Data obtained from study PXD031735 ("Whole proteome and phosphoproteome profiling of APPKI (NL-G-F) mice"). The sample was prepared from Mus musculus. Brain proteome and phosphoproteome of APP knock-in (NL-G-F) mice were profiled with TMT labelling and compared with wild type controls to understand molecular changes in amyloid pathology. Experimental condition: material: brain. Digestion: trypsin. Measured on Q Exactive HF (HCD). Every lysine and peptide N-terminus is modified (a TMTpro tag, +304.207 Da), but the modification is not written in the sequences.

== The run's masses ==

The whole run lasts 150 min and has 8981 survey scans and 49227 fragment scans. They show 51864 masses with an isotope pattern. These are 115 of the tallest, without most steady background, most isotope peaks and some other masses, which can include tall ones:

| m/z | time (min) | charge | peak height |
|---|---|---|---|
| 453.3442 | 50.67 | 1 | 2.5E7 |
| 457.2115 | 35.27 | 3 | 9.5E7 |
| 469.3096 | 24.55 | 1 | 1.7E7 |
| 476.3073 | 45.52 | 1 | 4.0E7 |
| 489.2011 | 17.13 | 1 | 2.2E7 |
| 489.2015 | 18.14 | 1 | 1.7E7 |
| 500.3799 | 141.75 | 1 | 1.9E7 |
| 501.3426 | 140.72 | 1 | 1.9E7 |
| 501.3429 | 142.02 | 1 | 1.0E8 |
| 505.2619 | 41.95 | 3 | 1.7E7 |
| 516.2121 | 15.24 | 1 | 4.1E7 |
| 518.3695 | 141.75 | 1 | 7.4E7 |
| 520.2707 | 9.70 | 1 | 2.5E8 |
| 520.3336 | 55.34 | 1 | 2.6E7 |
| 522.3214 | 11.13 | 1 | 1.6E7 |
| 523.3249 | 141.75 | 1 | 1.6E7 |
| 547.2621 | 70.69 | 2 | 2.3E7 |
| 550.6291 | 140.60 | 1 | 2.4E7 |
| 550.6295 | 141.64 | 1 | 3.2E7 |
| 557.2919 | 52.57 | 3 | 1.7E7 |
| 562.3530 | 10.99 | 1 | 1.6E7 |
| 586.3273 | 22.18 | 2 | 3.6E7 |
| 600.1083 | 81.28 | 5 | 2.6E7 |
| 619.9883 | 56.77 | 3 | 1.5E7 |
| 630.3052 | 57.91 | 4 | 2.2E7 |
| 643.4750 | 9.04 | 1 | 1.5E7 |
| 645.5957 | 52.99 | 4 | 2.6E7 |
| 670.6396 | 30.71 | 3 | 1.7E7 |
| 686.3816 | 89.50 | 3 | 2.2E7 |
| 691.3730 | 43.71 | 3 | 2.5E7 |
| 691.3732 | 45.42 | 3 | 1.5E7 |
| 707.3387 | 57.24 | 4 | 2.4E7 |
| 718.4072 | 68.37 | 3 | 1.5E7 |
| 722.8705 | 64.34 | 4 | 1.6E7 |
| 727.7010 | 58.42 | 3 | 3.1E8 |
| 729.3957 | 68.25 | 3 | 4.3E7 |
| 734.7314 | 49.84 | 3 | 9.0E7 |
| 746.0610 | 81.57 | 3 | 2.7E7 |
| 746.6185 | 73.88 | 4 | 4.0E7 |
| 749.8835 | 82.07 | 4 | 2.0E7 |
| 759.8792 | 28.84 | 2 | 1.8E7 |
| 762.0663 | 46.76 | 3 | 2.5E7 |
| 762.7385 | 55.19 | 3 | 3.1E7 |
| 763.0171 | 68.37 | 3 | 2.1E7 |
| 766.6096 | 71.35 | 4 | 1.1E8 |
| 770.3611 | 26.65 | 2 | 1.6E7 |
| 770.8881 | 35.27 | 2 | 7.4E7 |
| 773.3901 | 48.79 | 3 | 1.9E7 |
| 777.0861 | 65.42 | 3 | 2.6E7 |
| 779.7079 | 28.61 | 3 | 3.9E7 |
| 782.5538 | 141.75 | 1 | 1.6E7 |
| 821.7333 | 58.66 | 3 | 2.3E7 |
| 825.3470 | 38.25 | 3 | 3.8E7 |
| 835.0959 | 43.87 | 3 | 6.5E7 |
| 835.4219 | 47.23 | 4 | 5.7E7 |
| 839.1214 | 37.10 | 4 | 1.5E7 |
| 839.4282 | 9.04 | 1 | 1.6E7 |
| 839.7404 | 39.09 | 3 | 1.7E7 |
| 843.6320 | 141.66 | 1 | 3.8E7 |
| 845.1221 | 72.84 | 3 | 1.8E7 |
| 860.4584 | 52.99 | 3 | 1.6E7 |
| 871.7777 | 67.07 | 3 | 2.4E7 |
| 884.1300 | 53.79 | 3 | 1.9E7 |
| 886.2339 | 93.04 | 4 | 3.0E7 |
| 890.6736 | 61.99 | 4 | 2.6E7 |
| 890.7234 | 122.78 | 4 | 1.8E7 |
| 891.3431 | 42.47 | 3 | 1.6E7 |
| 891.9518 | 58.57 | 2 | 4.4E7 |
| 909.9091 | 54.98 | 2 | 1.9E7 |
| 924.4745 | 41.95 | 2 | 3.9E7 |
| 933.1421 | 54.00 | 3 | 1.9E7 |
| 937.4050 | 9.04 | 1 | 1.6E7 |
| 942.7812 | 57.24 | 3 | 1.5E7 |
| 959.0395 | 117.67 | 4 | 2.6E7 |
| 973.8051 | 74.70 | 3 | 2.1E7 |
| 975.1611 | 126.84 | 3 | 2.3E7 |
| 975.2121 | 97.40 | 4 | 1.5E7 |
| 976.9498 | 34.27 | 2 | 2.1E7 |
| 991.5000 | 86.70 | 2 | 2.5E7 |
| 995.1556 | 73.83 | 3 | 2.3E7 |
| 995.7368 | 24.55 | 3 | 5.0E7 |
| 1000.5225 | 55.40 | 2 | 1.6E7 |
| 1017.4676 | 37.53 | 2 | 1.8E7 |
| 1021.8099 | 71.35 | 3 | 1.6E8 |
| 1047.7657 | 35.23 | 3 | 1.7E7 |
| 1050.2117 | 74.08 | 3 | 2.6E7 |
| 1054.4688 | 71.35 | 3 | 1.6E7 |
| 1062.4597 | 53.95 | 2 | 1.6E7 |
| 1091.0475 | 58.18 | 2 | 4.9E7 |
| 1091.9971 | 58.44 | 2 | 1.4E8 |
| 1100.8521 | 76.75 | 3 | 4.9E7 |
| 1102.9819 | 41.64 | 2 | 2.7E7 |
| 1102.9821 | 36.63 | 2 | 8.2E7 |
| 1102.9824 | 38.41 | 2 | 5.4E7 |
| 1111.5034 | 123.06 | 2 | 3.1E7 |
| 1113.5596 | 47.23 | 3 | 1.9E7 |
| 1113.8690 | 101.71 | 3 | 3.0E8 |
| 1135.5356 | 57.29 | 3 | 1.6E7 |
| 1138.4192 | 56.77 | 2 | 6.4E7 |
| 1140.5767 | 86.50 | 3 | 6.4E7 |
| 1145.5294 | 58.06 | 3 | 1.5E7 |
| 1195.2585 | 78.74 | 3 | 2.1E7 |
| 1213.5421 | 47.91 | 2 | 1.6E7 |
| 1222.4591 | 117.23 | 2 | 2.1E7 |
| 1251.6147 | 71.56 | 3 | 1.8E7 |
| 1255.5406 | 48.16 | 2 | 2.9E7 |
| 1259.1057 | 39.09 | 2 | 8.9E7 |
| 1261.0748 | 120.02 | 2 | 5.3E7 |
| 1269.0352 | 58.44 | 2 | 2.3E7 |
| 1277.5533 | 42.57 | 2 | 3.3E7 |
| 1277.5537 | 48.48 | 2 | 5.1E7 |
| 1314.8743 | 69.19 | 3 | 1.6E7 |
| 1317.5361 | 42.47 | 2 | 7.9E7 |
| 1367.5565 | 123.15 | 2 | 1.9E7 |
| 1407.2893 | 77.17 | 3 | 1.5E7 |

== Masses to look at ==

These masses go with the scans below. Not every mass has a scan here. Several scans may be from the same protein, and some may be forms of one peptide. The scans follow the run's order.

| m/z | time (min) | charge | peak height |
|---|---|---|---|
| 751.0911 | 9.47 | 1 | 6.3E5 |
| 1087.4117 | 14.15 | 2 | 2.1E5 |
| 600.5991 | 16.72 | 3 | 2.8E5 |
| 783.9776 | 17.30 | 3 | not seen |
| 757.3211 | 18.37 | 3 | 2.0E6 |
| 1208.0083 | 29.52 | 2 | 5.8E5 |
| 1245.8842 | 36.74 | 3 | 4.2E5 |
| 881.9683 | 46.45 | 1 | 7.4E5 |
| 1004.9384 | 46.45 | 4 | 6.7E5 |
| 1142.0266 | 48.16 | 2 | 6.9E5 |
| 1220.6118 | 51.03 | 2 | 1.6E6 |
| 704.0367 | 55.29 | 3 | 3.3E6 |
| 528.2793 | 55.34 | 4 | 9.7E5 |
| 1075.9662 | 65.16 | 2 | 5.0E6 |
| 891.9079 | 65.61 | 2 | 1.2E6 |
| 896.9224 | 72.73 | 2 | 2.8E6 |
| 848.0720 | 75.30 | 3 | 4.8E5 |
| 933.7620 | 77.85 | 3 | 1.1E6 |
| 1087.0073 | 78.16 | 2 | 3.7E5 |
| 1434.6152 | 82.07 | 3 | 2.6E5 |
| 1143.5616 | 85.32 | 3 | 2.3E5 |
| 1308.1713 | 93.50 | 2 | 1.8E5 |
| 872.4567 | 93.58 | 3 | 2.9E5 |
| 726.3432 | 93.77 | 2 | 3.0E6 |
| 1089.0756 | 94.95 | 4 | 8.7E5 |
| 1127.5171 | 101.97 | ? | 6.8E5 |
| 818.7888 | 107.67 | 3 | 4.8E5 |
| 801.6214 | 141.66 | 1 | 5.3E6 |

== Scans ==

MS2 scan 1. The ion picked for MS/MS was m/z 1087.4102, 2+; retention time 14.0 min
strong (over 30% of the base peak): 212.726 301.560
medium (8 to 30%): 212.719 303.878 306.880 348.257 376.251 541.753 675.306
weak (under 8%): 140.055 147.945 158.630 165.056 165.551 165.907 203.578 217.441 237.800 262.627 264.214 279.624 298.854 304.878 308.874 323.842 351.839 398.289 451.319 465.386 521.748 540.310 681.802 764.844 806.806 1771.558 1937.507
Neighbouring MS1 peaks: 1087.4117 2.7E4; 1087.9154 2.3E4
Peak identities: no assignments
Proposed peptides: none found

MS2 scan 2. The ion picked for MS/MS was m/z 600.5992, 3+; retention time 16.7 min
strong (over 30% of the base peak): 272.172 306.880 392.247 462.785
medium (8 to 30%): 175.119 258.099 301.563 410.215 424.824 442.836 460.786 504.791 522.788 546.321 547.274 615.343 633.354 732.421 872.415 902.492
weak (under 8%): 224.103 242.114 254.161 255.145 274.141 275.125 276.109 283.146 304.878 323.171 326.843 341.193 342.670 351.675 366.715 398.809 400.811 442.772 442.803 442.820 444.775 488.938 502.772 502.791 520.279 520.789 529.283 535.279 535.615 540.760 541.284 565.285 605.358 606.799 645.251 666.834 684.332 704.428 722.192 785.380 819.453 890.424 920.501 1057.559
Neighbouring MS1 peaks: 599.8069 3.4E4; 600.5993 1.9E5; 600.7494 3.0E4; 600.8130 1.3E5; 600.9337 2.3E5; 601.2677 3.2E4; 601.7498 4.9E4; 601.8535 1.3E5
Peak identities:
175.119	y1 +R
272.172	y2 +P
392.247	b1 +S
546.321	b3 +PG
633.354	b4 +S
732.421	b5 +V
819.453	b6 +S
254.161	y2-H2O
255.145	y2-NH3
341.193	y3-H3PO4
565.285	y5-H3PO4
645.251	y5-H2O
283.146	y5-H3PO4++
351.675	y6-H3PO4++
615.343	b4-H2O
902.492	b7-H3PO4
520.279	b8-H3PO4++
605.358	a4
704.428	a5
224.103	PGS-H2O internal
242.114	PGS internal
274.141	SVS internal
Proposed peptides:
1. SPGSVST[+79.9663]HHSS[+79.9663]PR: 0.65
2. SPGSVSTHHS[+79.9663]S[+79.9663]PR: 0.30
3. SPGSVS[+79.9663]THHSS[+79.9663]PR: 0.05
Protein: Membrane-associated guanylate kinase, WW and PDZ domain-containing protein 2 (Magi2, Q9WVQ1)

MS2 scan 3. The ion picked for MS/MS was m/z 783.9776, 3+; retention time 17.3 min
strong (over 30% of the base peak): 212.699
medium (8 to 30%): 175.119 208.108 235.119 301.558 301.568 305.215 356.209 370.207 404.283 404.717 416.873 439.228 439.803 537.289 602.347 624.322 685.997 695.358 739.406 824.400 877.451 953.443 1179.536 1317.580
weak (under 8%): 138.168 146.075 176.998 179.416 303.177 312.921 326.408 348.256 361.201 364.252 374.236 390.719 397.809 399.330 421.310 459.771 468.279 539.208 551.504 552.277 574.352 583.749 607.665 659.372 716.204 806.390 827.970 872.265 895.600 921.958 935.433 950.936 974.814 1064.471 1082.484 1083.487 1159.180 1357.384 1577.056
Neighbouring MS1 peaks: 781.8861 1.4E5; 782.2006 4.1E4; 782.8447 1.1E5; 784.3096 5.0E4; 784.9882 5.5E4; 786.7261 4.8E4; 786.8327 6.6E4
Peak identities:
175.119	y1 +R
303.177	y2 +Q
537.289	y4 +PH
624.322	y5 +S
695.358	y6 +A
824.400	y7 +E
953.443	y8 +E
1082.484	y9 +E
1179.536	y10 +P
404.283	b1 +V
806.390	y7-H2O
935.433	y8-H2O
1064.471	y9-H2O
602.347	b3-H3PO4
739.406	b4-H3PO4
370.207	b4-H3PO4++
305.215	whole tag
1083.487	y9 iso1
Proposed peptides:
1. VS[+79.9663]EHS[+79.9663]S[+79.9663]PEEEASPHQR: 0.85
2. another sequence or form: 0.15
Protein: Protein phosphatase 1 regulatory subunit 1B (Ppp1r1b, Q60829)

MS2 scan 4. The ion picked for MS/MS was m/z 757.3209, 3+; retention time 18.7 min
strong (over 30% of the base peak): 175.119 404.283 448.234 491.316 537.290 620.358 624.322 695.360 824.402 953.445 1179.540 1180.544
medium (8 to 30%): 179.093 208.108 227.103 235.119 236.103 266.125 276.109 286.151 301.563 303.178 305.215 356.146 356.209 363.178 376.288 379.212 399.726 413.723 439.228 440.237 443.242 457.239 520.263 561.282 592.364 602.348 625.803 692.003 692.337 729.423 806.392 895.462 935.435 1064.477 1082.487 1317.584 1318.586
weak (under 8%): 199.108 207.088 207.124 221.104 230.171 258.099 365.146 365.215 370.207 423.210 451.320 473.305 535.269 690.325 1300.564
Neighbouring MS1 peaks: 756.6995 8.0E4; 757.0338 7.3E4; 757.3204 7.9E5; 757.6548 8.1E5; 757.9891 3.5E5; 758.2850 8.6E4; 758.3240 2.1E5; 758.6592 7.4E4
Compared with scan 3, the neutral mass is about 79.97 Da lighter. Shared peaks include that scan's y2, y4, y5, y6, y7, y8, y9 and y10.
Peak identities:
175.119	y1 +R
303.178	y2 +Q
440.237	y3 +H
537.290	y4 +P
624.322	y5 +S
695.360	y6 +A
824.402	y7 +E
953.445	y8 +E
1082.487	y9 +E
1179.540	y10 +P
404.283	b1 +V
491.316	b2 +S
620.358	b3 +E
379.212	b4++ +H
286.151	y2-NH3
423.210	y3-NH3
520.263	y4-NH3
806.392	y7-H2O
935.435	y8-H2O
1064.477	y9-H2O
473.305	b2-H2O
602.348	b3-H2O
370.207	b4-H2O++
413.723	b5-H3PO4++
376.288	a1
592.364	a3
199.108	PE-CO internal
207.124	PH-CO internal
227.103	PE internal
235.119	PH internal
266.125	HQ internal
356.146	PEE internal
363.178	PHQ internal
305.215	whole tag
1180.544	y10 iso1
Proposed peptides:
1. VSEHS[+79.9663]S[+79.9663]PEEEASPHQR: 0.99
Protein: Protein phosphatase 1 regulatory subunit 1B (Ppp1r1b, Q60829)

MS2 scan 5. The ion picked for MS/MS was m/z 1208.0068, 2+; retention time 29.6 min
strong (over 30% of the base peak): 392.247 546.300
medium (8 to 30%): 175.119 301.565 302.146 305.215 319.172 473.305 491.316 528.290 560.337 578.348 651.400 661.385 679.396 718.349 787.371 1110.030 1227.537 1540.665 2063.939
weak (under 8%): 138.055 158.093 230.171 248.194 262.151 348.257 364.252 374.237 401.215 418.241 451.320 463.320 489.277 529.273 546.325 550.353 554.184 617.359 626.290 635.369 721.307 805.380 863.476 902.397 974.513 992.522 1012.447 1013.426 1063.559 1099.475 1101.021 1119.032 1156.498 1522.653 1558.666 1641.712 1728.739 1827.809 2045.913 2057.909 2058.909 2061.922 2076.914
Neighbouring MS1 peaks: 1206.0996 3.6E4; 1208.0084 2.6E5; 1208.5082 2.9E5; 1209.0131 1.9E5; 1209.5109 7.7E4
Peak identities:
175.119	y1 +R
262.151	y2 +S
319.172	y3 +G
418.241	y4 +V
489.277	y5 +A
546.300	y6 +G
718.349	y8 +GD
392.247	b1 +S
491.316	b2 +V
578.348	b3 +S
679.396	b4 +T
863.476	b6 +PS
992.522	b7 +E
1063.559	b8 +A
158.093	y1-NH3
302.146	y3-NH3
401.215	y4-NH3
528.290	y6-H2O
529.273	y6-NH3
787.371	y9-H3PO4
902.397	y10-H3PO4
473.305	b2-H2O
560.337	b3-H2O
661.385	b4-H2O
974.513	b7-H2O
364.252	a1
463.320	a2
550.353	a3
651.400	a4
305.215	whole tag
Proposed peptides:
1. SVSTPSEAGS[+79.9663]QDS[+79.9663]GDGAVGSR: 0.99
Protein: Cytoplasmic dynein 1 intermediate chain 2 (Dync1i2, O88487)

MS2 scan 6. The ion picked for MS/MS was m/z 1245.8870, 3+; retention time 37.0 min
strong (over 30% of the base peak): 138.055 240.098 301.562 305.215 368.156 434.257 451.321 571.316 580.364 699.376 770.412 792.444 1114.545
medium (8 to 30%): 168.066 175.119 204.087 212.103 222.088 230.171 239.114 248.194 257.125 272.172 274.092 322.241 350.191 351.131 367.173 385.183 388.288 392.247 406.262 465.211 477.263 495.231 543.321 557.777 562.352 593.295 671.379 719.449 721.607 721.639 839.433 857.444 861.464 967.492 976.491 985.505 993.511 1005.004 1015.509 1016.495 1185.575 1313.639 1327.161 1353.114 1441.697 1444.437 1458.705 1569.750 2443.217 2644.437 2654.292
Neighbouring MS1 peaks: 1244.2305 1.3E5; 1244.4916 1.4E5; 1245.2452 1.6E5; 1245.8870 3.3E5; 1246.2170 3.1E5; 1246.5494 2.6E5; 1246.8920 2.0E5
Peak identities:
451.321	y1 +K
580.364	y2 +E
792.444	y4 +PD
434.257	b1 +E
571.316	b2 +H
699.376	b3 +Q
350.191	b3++
770.412	b4 +A
857.444	b5 +S
985.505	b6 +Q
1114.545	b7 +E
557.777	b7++
1185.575	b8 +A
593.295	b8++
1313.639	b9 +Q
1441.697	b10 +Q
1569.750	b11 +Q
562.352	y2-H2O
861.464	y5-H3PO4
976.491	y6-H3PO4
839.433	b5-H2O
967.492	b6-H2O
406.262	a1
543.321	a2
671.379	a3
257.125	QQ internal
385.183	QQQ internal
305.215	whole tag
Proposed peptides:
1. EHQASQEAQQQQQQQGLS[+79.9663]DQDS[+79.9663]PDEK: 0.99
Protein: Transmembrane and coiled-coil domains protein 2 (Tmcc2, Q80W04)

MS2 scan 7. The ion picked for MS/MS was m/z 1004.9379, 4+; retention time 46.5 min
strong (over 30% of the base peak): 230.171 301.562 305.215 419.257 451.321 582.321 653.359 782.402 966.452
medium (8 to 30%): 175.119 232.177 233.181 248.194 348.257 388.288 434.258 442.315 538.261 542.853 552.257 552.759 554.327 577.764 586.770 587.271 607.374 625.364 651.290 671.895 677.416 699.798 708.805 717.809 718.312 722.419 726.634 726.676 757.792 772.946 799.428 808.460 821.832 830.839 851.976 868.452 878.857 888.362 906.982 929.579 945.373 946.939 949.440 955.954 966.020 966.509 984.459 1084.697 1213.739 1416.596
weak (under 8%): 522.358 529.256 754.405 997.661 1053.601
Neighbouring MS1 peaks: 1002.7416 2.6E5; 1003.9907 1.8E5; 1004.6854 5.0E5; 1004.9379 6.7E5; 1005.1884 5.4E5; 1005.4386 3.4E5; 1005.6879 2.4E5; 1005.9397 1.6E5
Peak identities:
451.321	y1 +K
442.315	y2++ +K
997.661	y3 +N
1084.697	y4 +S
542.853	y4++
1213.739	y5 +E
607.374	y5++
671.895	y6++ +E
722.419	y7++ +T
772.946	y8++ +T
808.460	y9++ +A
851.976	y10++ +S
966.020	y12++ +NN
419.257	b1 +N
582.321	b2 +Y
653.359	b3 +A
782.402	b4 +E
966.452	b6-H3PO4
552.257	b7-H3PO4++
757.792	b10-H3PO4++
554.327	a2
625.364	a3
754.405	a4
305.215	whole tag
552.759	b7-H3PO4++ iso1
Proposed peptides:
1. NYAES[+79.9663]DHS[+79.9663]EDEDNDNNSATTEESNKK at M+1: 0.90
Protein: Arginine-glutamic acid dipeptide repeats protein (Rere, Q80TZ9)

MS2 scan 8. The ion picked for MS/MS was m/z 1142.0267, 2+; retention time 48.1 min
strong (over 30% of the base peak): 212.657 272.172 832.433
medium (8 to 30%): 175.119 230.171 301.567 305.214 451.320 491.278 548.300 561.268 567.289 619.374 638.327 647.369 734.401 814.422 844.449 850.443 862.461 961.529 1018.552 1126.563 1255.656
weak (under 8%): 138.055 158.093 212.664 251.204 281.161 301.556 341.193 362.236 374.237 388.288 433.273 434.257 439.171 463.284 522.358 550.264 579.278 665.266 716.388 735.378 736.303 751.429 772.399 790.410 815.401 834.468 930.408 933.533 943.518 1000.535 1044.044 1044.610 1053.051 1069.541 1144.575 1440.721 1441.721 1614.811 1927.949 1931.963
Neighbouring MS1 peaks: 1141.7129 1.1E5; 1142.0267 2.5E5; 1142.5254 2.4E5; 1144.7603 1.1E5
Peak identities:
175.119	y1 +R
272.172	y2 +P
439.171	y3 +S[+79.9663]
665.266	y5 +PE
736.303	y6 +A
930.408	y8 +PP
362.236	b1 +G
491.278	b2 +E
548.300	b3 +G
647.369	b4 +V
734.401	b5 +S
862.461	b6 +Q
961.529	b7 +V
1018.552	b8 +G
158.093	y1-NH3
341.193	y3-H3PO4
567.289	y5-H3PO4
638.327	y6-H3PO4
735.378	y7-H3PO4
832.433	y8-H3PO4
716.388	b5-H2O
844.449	b6-H2O
943.518	b7-H2O
1000.535	b8-H2O
1255.656	b11-H3PO4
463.284	a2
619.374	a4
834.468	a6
933.533	a7
305.214	whole tag
Proposed peptides:
1. GEGVSQVGPGT[+79.9663]PPAPES[+79.9663]PR: 0.99
Protein: 182 kDa tankyrase-1-binding protein (Tnks1bp1, P58871)

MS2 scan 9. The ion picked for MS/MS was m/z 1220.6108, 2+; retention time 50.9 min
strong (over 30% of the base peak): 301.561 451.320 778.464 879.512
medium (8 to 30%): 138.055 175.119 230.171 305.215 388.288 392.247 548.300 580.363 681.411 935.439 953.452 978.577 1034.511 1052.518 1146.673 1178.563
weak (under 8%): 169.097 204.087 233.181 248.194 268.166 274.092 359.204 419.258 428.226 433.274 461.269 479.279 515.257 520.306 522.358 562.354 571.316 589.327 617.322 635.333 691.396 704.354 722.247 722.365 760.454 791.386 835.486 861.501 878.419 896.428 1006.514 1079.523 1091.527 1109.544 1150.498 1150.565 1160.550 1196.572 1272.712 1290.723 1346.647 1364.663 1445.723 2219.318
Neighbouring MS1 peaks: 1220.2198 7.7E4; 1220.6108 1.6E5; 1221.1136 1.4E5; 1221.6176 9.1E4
Peak identities:
451.320	y1 +K
580.363	y2 +E
681.411	y3 +T
778.464	y4 +P
879.512	y5 +T
978.577	y6 +V
1146.673	y8 +PA
1290.723	y10 +GS
392.247	b1 +S
479.279	b2 +S
1150.498	b9
562.354	y2-H2O
760.454	y4-H2O
861.501	y5-H2O
1272.712	y10-H2O
461.269	b2-H2O
548.300	b3-H3PO4
635.333	b4-H3PO4
722.365	b5-H3PO4
896.428	b7-H3PO4
953.452	b8-H3PO4
1052.518	b9-H3PO4
1109.544	b10-H3PO4
1196.572	b11-H3PO4
1364.663	b13-H3PO4
169.097	PA internal
268.166	PAV internal
305.215	whole tag
Proposed peptides:
1. SSS[+79.9663]SSSSGVGSPAVTPTEK: 0.35
2. SSSS[+79.9663]SSSGVGSPAVTPTEK: 0.25
3. SSSSS[+79.9663]SSGVGSPAVTPTEK: 0.15
4. SSSSSS[+79.9663]SGVGSPAVTPTEK: 0.10
Protein: SLIT-ROBO Rho GTPase-activating protein 3 (Srgap3, Q812A2)

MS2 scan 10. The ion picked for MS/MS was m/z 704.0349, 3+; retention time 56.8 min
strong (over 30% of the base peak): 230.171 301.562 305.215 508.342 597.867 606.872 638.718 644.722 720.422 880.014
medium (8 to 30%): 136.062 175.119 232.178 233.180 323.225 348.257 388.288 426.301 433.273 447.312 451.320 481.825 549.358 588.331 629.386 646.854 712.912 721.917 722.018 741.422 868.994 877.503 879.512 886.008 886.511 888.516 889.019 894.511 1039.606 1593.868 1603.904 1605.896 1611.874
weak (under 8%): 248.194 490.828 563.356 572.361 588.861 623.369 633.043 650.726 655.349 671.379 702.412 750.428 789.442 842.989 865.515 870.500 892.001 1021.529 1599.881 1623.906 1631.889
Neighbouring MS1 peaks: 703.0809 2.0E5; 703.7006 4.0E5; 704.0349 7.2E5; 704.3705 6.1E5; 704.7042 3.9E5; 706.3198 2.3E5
Peak identities:
451.320	y1 +K
508.342	y2 +G
623.369	y3 +D
720.422	y4 +P
447.312	b2++ +KR
702.412	y4-H2O
789.442	y5-H3PO4
481.825	b3-H3PO4++
563.356	b4-H3PO4++
646.854	b5-H3PO4++
671.379	precursor-H3PO4+++
305.215	whole tag
Proposed peptides:
1. KRS[+79.9663]YS[+79.9663]PDGK: 0.95
Protein: Matrin-3 (Matr3, Q8K310)

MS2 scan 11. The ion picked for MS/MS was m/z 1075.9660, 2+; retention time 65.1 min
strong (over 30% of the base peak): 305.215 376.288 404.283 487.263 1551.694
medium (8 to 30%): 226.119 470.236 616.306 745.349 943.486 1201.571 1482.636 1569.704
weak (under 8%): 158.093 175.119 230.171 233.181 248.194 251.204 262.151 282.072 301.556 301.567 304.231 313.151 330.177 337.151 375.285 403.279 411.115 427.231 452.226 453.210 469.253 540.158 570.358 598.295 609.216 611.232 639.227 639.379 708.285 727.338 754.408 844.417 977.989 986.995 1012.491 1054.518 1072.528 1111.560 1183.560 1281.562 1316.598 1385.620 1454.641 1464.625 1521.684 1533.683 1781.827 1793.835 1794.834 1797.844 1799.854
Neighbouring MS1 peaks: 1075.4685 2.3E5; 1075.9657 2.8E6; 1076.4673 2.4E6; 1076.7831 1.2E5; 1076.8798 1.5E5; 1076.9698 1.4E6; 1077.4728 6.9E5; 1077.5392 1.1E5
Peak identities:
175.119	y1 +R
262.151	y2 +S
487.263	y4 +PQ
616.306	y5 +E
745.349	y6 +E
844.417	y7 +V
943.486	y8 +V
1072.528	y9 +E
1201.571	y10 +E
1316.598	y11 +D
404.283	b1 +V
158.093	y1-NH3
469.253	y4-H2O
470.236	y4-NH3
598.295	y5-H2O
727.338	y6-H2O
1054.518	y9-H2O
1183.560	y10-H2O
1385.620	y12-H3PO4
570.358	b3-H3PO4
376.288	a1
226.119	PQ internal
313.151	PQS internal
305.215	whole tag
Proposed peptides:
1. VPS[+79.9663]S[+79.9663]DEEVVEEPQSR: 0.99
Protein: 182 kDa tankyrase-1-binding protein (Tnks1bp1, P58871)

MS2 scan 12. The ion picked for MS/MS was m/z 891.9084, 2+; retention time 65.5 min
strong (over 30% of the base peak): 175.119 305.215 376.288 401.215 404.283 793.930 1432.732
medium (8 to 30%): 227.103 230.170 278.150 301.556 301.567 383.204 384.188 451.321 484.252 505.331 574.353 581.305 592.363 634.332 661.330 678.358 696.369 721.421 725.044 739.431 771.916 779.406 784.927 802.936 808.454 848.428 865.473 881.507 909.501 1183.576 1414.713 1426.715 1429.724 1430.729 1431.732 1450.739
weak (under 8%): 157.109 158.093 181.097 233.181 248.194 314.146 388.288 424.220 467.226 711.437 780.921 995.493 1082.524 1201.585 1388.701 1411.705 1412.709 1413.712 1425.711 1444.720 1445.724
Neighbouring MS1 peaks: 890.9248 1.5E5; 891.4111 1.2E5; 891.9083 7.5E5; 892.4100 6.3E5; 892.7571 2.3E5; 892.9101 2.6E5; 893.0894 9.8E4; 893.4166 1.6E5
Peak identities:
175.119	y1 +R
401.215	y3 +PE
404.283	b1 +V
505.331	b2 +T
592.363	b3 +S
739.431	b4 +F
1201.585	b8
157.109	y1-H2O
158.093	y1-NH3
383.204	y3-H2O
384.188	y3-NH3
484.252	y4-H3PO4
581.305	y5-H3PO4
678.358	y6-H3PO4
779.406	y7-H3PO4
574.353	b3-H2O
721.421	b4-H2O
808.454	b5-H3PO4
909.501	b6-H3PO4
1183.576	b8-H2O
376.288	a1
711.437	a4
227.103	PE internal
305.215	whole tag
Proposed peptides:
1. VTSFS[+79.9663]TPPT[+79.9663]PER: 0.90
2. VTSFST[+79.9663]PPT[+79.9663]PER: 0.05
Protein: Uncharacterized protein KIAA0930 homolog (Q3UE31)

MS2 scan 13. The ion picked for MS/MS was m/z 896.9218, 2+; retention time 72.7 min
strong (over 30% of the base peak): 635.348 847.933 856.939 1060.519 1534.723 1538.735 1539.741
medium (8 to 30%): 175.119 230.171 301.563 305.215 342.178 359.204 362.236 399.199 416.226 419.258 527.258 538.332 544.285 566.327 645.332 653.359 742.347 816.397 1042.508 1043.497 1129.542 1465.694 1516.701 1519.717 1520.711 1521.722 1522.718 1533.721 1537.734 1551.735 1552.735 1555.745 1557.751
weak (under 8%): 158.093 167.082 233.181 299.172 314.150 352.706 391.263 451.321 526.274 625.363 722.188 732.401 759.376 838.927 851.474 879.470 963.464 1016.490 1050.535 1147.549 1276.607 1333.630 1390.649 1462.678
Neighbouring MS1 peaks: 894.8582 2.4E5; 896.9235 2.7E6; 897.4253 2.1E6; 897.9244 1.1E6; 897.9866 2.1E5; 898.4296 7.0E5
Peak identities:
175.119	y1 +R
359.204	y3 +PS
416.226	y4 +G
544.285	y5 +Q
645.332	y6 +T
759.376	y7 +N
816.397	y8 +G
963.464	y9 +F
1060.519	y10 +P
362.236	b1 +G
419.258	b2 +G
566.327	b3 +F
158.093	y1-NH3
342.178	y3-NH3
399.199	y4-NH3
526.274	y5-H2O
527.258	y5-NH3
742.347	y7-NH3
1042.508	y10-H2O
1043.497	y10-NH3
1129.542	y11-H3PO4
1276.607	y12-H3PO4
1333.630	y13-H3PO4
635.348	b4-H3PO4
732.401	b5-H3PO4
879.470	b6-H3PO4
1050.535	b8-H3PO4
391.263	a2
538.332	a3
847.933	precursor-H3PO4++
305.215	whole tag
Proposed peptides:
1. GGFS[+79.9663]PFGNTQGPSR: 0.99
Protein: Rab3 GTPase-activating protein non-catalytic subunit (Rab3gap2, Q8BMG7)

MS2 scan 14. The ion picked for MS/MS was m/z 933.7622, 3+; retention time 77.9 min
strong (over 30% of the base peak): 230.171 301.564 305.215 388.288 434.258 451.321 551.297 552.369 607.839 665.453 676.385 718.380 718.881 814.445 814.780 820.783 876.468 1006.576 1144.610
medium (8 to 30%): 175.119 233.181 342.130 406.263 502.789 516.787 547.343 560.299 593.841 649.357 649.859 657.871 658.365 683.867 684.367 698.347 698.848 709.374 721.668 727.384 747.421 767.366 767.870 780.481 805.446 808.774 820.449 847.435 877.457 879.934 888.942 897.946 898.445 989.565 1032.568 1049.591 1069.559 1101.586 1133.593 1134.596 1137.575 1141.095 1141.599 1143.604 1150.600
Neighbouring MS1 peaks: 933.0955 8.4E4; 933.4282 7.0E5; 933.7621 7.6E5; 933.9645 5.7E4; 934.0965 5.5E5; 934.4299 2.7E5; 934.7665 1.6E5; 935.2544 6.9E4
Peak identities:
451.321	y1 +K
434.258	b1 +E
547.343	b2 +I
876.468	b5 +DVD
1032.568	b6 +R
516.787	b6++
1101.586	b7-H3PO4
551.297	b7-H3PO4++
406.263	a1
305.215	whole tag
Proposed peptides:
1. EIDVDRS[+79.9663]GTMNSY[+79.9663]EMRK: 0.30
2. EIDVDRS[+79.9663]GT[+79.9663]MNSYEMRK: 0.05
3. EIDVDRS[+79.9663]GTMNS[+79.9663]YEMRK: 0.05
4. another sequence or form: 0.60
Protein: Calpain-2 catalytic subunit (Capn2, O08529), if the peptide is right

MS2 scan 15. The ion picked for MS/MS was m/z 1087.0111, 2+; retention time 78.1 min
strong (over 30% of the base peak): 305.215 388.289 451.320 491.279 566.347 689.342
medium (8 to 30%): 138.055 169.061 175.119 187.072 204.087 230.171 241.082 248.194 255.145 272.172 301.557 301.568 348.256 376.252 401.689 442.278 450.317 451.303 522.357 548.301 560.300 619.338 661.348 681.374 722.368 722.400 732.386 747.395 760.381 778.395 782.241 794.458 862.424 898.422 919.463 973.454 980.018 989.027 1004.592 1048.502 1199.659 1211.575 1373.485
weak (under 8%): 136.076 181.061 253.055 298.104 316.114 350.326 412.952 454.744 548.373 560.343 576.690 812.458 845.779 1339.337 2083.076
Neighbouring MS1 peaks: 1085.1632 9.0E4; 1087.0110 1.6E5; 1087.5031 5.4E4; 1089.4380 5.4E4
Peak identities:
451.320	y1 +K
566.347	y2 +D
681.374	y3 +D
794.458	y4 +L
1004.592	y6 +PL
376.252	b1 +A
491.279	b2 +D
560.300	b3-H3PO4
689.342	b4-H3PO4
760.381	b5-H3PO4
348.256	a1
305.215	whole tag
Proposed peptides:
1. ADS[+79.9663]EASS[+79.9663]GPLLDDK: 0.50
2. ADS[+79.9663]EAS[+79.9663]SGPLLDDK: 0.35
3. another sequence or form: 0.15
Protein: SLIT-ROBO Rho GTPase-activating protein 3 (Srgap3, Q812A2)

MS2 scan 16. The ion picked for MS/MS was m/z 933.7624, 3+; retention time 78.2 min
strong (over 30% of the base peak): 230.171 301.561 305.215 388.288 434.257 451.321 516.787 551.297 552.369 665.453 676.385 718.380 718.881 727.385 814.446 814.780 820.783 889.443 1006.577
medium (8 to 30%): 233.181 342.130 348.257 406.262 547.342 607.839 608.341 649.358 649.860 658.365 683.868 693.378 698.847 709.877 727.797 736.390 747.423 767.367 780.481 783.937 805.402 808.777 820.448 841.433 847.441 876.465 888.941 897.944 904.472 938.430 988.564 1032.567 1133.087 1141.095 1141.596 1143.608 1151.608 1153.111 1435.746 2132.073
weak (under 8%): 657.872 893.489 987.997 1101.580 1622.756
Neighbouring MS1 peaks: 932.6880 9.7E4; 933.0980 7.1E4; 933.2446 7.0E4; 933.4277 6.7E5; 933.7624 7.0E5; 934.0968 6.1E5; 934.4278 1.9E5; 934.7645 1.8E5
Peak identities:
451.321	y1 +K
434.257	b1 +E
547.342	b2 +I
876.465	b5 +DVD
1032.567	b6 +R
516.787	b6++
1101.580	b7-H3PO4
551.297	b7-H3PO4++
406.262	a1
305.215	whole tag
Proposed peptides:
1. EIDVDRS[+79.9663]GTMNSY[+79.9663]EMRK: 0.35
2. EIDVDRS[+79.9663]GT[+79.9663]MNSYEMRK: 0.05
3. EIDVDRS[+79.9663]GTMNS[+79.9663]YEMRK: 0.05
4. another sequence or form: 0.55
Protein: Calpain-2 catalytic subunit (Capn2, O08529), if the peptide is right

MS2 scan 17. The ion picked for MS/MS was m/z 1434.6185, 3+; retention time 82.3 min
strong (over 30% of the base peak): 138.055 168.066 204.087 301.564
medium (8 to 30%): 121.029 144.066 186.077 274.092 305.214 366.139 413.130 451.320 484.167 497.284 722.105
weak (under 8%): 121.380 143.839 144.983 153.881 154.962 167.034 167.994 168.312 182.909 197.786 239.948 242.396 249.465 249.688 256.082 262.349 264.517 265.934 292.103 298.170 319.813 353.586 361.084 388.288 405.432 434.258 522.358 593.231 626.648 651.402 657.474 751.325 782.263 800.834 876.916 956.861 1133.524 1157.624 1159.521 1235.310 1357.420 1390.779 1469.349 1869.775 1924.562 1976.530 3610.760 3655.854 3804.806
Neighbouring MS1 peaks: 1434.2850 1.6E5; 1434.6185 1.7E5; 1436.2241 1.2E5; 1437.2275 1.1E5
Peak identities: no assignments
Proposed peptides: none found

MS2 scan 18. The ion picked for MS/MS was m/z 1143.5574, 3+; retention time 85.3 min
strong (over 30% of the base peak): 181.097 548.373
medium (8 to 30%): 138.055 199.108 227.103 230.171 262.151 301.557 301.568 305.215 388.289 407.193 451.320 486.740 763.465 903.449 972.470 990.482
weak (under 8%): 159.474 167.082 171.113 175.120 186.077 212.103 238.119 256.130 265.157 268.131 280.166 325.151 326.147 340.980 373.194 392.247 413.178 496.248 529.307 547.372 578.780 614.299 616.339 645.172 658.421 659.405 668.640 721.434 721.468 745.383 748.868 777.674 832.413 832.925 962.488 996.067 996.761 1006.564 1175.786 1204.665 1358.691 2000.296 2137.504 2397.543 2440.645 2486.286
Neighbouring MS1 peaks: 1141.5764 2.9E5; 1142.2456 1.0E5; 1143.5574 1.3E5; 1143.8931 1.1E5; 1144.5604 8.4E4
Peak identities:
451.320	y1 +K
548.373	y2 +P
763.465	y4 +SQ
1006.564	y6 +GW
1204.665	y8 +PT
392.247	b1 +S
529.307	b2 +H
265.157	b2++
616.339	b3 +S
745.383	b4 +E
373.194	b4++
832.413	b5 +S
903.449	b6 +A
658.421	y3-H2O
659.405	y3-NH3
972.470	b7-H3PO4
486.740	b7-H3PO4++
578.780	b9-H3PO4++
614.299	b10-H3PO4++
238.119	PSA-H2O internal
256.130	PSA internal
326.147	PNN internal
413.178	SPNN internal
305.215	whole tag
Proposed peptides:
1. SHSESAS[+79.9663]PSALSSSPNNLSPTGWSQPK: 0.35
2. SHSESASPS[+79.9663]ALSSSPNNLSPTGWSQPK: 0.30
3. SHSESASPSALSSSPNNLS[+79.9663]PTGWSQPK: 0.20
4. SHSESASPSALSSS[+79.9663]PNNLSPTGWSQPK: 0.10
Protein: RAF proto-oncogene serine/threonine-protein kinase (Raf1, Q99N57)

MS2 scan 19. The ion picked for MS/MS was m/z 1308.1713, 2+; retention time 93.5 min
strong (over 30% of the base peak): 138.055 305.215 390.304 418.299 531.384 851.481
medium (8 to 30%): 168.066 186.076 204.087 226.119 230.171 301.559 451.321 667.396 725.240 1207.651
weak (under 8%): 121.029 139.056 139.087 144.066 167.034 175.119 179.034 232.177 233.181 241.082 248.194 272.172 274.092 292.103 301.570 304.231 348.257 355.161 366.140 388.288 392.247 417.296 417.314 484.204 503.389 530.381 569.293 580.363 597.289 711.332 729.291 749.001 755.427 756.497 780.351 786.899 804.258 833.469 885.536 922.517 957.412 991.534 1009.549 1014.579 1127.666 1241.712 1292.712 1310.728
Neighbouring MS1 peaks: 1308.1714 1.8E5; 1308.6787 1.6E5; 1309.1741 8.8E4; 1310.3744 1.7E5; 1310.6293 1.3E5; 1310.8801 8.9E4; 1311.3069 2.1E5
Peak identities:
451.321	y1 +K
580.363	y2 +E
667.396	y3 +S
851.481	y5 +PS
922.517	y6 +A
1009.549	y7 +S
1207.651	y9 +PT
418.299	b1 +I
531.384	b2 +I
756.497	b4 +PQ
885.536	b5 +E
1014.579	b6 +E
1127.666	b7 +L
1241.712	b8 +N
833.469	y5-H2O
991.534	y7-H2O
1310.728	b9-H3PO4
390.304	a1
503.389	a2
226.119	PQ internal
355.161	PQE internal
484.204	PQEE internal
597.289	PQEEL internal
711.332	PQEELN internal
305.215	whole tag
Proposed peptides:
1. IIPQEELNS[+79.9663]PTSAPSSEK: 0.90
Protein: Membrane-associated guanylate kinase, WW and PDZ domain-containing protein 2 (Magi2, Q9WVQ1)

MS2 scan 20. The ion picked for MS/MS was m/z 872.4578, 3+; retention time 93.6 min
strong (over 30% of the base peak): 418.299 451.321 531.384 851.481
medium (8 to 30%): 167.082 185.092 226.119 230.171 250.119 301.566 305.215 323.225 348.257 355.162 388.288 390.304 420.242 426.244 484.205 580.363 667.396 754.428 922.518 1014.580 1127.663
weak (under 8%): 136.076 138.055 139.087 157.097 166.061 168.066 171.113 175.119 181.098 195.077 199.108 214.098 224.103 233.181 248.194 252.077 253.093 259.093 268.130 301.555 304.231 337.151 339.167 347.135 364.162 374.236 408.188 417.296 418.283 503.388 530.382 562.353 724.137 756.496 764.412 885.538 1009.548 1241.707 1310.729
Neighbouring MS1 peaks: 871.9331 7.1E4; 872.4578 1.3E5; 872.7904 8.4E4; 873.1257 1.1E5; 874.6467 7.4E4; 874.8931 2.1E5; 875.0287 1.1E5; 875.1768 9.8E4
The same neutral mass as scan 19, in a different charge state and at about the same time. Shared peaks include scan 19's b7, b8, y1, y2, y3, y5, y6 and y7.
Peak identities:
451.321	y1 +K
580.363	y2 +E
667.396	y3 +S
754.428	y4 +S
851.481	y5 +P
426.244	y5++
922.518	y6 +A
1009.548	y7 +S
418.299	b1 +I
531.384	b2 +I
756.496	b4 +PQ
885.538	b5 +E
1014.580	b6 +E
1127.663	b7 +L
1241.707	b8 +N
562.353	y2-H2O
1310.729	b9-H3PO4
390.304	a1
503.388	a2
157.097	PS-CO internal
167.082	PS-H2O internal
171.113	PT-CO internal
181.098	PT-H2O internal
185.092	PS internal
199.108	PT internal
226.119	PQ internal
259.093	EE internal
337.151	PQE-H2O internal
355.162	PQE internal
484.205	PQEE internal
305.215	whole tag
Proposed peptides:
1. IIPQEELNS[+79.9663]PTSAPSSEK: 0.85
2. IIPQEELNSPT[+79.9663]SAPSSEK: 0.10
Protein: Membrane-associated guanylate kinase, WW and PDZ domain-containing protein 2 (Magi2, Q9WVQ1)

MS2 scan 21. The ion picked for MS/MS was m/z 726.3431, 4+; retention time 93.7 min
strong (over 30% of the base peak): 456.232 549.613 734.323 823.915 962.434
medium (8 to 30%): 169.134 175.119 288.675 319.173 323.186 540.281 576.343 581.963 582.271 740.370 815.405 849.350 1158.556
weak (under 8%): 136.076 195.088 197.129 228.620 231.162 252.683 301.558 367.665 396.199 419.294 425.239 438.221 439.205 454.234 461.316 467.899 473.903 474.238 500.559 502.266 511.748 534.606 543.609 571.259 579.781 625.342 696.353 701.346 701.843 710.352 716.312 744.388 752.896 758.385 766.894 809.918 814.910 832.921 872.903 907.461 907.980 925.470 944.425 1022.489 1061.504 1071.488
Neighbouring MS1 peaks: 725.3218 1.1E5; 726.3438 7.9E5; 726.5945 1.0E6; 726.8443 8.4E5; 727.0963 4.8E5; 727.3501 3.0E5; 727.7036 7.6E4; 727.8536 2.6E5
Peak identities:
175.119	y1 +R
319.173	y3 +GS
456.232	y4 +H
228.620	y4++
571.259	y5 +D
734.323	y6 +Y
367.665	y6++
849.350	y7 +D
962.434	y8 +L
1061.504	y9 +V
1158.556	y10 +P
579.781	y10++
461.316	b1 +R
231.162	b1++
576.343	b2 +D
288.675	b2++
872.903	b12++
582.271	b12+++
438.221	y4-H2O
439.205	y4-NH3
716.312	y6-H2O
944.425	y8-H2O
323.186	b3-H3PO4++
907.461	b5-H3PO4
454.234	b5-H3PO4++
1022.489	b6-H3PO4
511.748	b6-H3PO4++
710.352	b10-H3PO4++
766.894	b11-H3PO4++
823.915	b12-H3PO4++
701.843	precursor-H3PO4++++
169.134	PV-CO internal
195.088	HG internal
197.129	PV internal
425.239	PVLD internal
136.076	immonium Y
Proposed peptides:
1. RDS[+79.9663]FDDRGPSLNPVLDYDHGSR: 0.99
Protein: Matrin-3 (Matr3, Q8K310)

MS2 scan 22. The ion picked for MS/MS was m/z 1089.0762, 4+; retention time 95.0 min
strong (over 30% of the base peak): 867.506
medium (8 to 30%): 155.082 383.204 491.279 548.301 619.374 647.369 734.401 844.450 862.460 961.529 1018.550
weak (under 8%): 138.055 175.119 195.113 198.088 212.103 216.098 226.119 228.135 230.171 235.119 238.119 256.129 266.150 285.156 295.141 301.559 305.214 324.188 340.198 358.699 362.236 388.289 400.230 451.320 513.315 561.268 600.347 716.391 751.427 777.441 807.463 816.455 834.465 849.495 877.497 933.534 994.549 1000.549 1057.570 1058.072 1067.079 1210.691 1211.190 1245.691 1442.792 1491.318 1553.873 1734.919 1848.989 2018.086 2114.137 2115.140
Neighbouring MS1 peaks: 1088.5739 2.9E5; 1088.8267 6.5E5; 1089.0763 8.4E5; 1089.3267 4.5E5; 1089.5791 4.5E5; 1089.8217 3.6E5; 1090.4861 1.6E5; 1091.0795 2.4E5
Peak identities:
175.119	y1 +R
400.230	y3 +PQ
513.315	y4 +L
600.347	y5 +S
867.506	y8 +PGI
1734.919	y17
1210.691	y20++ +PRK
807.463	y20+++
362.236	b1 +G
491.279	b2 +E
548.301	b3 +G
647.369	b4 +V
734.401	b5 +S
862.460	b6 +Q
961.529	b7 +V
1018.550	b8 +G
383.204	y3-NH3
849.495	y8-H2O
716.391	b5-H2O
844.450	b6-H2O
1000.549	b8-H2O
619.374	a4
834.465	a6
933.534	a7
155.082	GP internal
195.113	PP internal
198.088	SQ-H2O internal
212.103	GPG internal
216.098	SQ internal
226.119	PQ internal
228.135	QV internal
238.119	PGT-H2O internal
256.129	PGT internal
266.150	PPA internal
285.156	QVG internal
305.214	whole tag
1211.190	y20++ iso1
Proposed peptides:
1. GEGVSQVGPGTPPAPES[+79.9663]PRKPISGVQGNDPGISLPQR at M+2: 0.50
2. GEGVSQVGPGT[+79.9663]PPAPESPRKPISGVQGNDPGISLPQR at M+2: 0.40
3. another sequence or form: 0.10
Protein: 182 kDa tankyrase-1-binding protein (Tnks1bp1, P58871)

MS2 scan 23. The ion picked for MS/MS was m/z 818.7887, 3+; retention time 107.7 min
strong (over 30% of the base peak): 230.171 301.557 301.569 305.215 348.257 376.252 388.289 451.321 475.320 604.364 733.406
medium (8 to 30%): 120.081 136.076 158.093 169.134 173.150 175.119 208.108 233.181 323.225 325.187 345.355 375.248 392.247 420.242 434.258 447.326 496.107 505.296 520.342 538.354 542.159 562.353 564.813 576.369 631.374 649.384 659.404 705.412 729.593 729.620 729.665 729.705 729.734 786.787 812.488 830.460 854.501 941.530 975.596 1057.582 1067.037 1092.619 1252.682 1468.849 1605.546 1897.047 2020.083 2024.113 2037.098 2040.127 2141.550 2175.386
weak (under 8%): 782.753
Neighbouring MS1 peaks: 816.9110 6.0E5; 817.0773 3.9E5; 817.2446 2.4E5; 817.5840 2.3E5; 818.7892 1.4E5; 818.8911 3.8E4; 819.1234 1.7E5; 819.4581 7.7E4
Peak identities:
451.321	y1 +K
376.252	b1 +A
475.320	b2 +V
604.364	b3 +E
733.406	b4 +E
830.460	b5 +P
1057.582	b7 +LN
854.501	b10++ +AFK
520.342	y2-H3PO4
649.384	y3-H3PO4
812.488	y9-H3PO4++
941.530	y11-H3PO4++
348.257	a1
447.326	a2
576.369	a3
705.412	a4
325.187	PLN internal
562.353	KE internal
975.596	PLNAFK internal
120.081	immonium F
305.215	whole tag
Proposed peptides:
1. AVEEPLNAFKES[+79.9663]K: 0.99
Protein: Leukocyte surface antigen CD47 (Cd47, A0A2R8W6P0)

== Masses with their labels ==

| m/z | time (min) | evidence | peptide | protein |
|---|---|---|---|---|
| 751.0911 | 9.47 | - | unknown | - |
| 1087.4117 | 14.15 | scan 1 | unknown | - |
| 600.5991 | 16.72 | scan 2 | SPGSVST[+79.9663]HHSS[+79.9663]PR (site uncertain) | Magi2 |
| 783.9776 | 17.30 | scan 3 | VS[+79.9663]EHS[+79.9663]S[+79.9663]PEEEASPHQR | Ppp1r1b |
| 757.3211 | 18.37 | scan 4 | VSEHS[+79.9663]S[+79.9663]PEEEASPHQR | Ppp1r1b |
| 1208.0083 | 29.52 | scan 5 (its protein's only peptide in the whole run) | SVSTPSEAGS[+79.9663]QDS[+79.9663]GDGAVGSR | Dync1i2 (rests on one peptide) |
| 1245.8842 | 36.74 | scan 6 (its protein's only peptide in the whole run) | EHQASQEAQQQQQQQGLS[+79.9663]DQDS[+79.9663]PDEK | Tmcc2 (rests on one peptide) |
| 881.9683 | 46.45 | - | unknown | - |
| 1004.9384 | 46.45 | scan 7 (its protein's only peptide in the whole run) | NYAES[+79.9663]DHS[+79.9663]EDEDNDNNSATTEESNKK at M+1 | Rere (rests on one peptide) |
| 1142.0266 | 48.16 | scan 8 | GEGVSQVGPGT[+79.9663]PPAPES[+79.9663]PR | Tnks1bp1 |
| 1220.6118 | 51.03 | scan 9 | SSS[+79.9663]SSSSGVGSPAVTPTEK (site uncertain) | Srgap3 |
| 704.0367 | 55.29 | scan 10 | KRS[+79.9663]YS[+79.9663]PDGK | Matr3 |
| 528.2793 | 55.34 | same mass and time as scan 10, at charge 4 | KRS[+79.9663]YS[+79.9663]PDGK | Matr3 |
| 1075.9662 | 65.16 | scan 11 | VPS[+79.9663]S[+79.9663]DEEVVEEPQSR | Tnks1bp1 |
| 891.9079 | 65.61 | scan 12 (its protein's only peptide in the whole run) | VTSFS[+79.9663]TPPT[+79.9663]PER (site uncertain) | Uncharacterized protein KIAA0930 homolog (Q3UE31) (rests on one peptide) |
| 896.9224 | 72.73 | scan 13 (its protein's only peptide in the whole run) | GGFS[+79.9663]PFGNTQGPSR | Rab3gap2 (rests on one peptide) |
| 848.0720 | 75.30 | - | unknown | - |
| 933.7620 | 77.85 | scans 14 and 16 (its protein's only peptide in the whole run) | EIDVDRS[+79.9663]GTMNSY[+79.9663]EMRK (only a guess) | Capn2, if the peptide is right (rests on one peptide) |
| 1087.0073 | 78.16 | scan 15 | ADS[+79.9663]EASS[+79.9663]GPLLDDK (site uncertain) | Srgap3 |
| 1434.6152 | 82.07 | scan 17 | unknown | - |
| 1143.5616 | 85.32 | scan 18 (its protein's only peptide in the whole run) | SHSESAS[+79.9663]PSALSSSPNNLSPTGWSQPK (site uncertain) | Raf1 (rests on one peptide) |
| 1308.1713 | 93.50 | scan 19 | IIPQEELNS[+79.9663]PTSAPSSEK | Magi2 |
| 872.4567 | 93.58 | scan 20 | IIPQEELNS[+79.9663]PTSAPSSEK (site uncertain) | Magi2 |
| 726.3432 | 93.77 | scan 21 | RDS[+79.9663]FDDRGPSLNPVLDYDHGSR | Matr3 |
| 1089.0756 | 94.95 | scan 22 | GEGVSQVGPGTPPAPES[+79.9663]PRKPISGVQGNDPGISLPQR at M+2 (site uncertain) | Tnks1bp1 |
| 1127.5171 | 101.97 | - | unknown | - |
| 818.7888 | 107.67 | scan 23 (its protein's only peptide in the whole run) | AVEEPLNAFKES[+79.9663]K | Cd47 (rests on one peptide) |
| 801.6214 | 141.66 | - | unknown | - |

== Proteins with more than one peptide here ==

- Scans 2, 19 and 20: 2 peptides of Membrane-associated guanylate kinase, WW and PDZ domain-containing protein 2 (Magi2, Q9WVQ1). These scans cover residues 874-886 and 1005-1022 of its 1275 residues.
- Scans 8, 11 and 22: 3 peptides of 182 kDa tankyrase-1-binding protein (Tnks1bp1, P58871). These scans cover residues 523-559 and 1609-1623 of its 1720 residues.
- Scans 9 and 15: 2 peptides of SLIT-ROBO Rho GTPase-activating protein 3 (Srgap3, Q812A2). These scans cover residues 815-828 and 1068-1086 of its 1099 residues.
- Scans 10 and 21: 2 peptides of Matrin-3 (Matr3, Q8K310). These scans cover residues 186-207 and 594-602 of its 846 residues.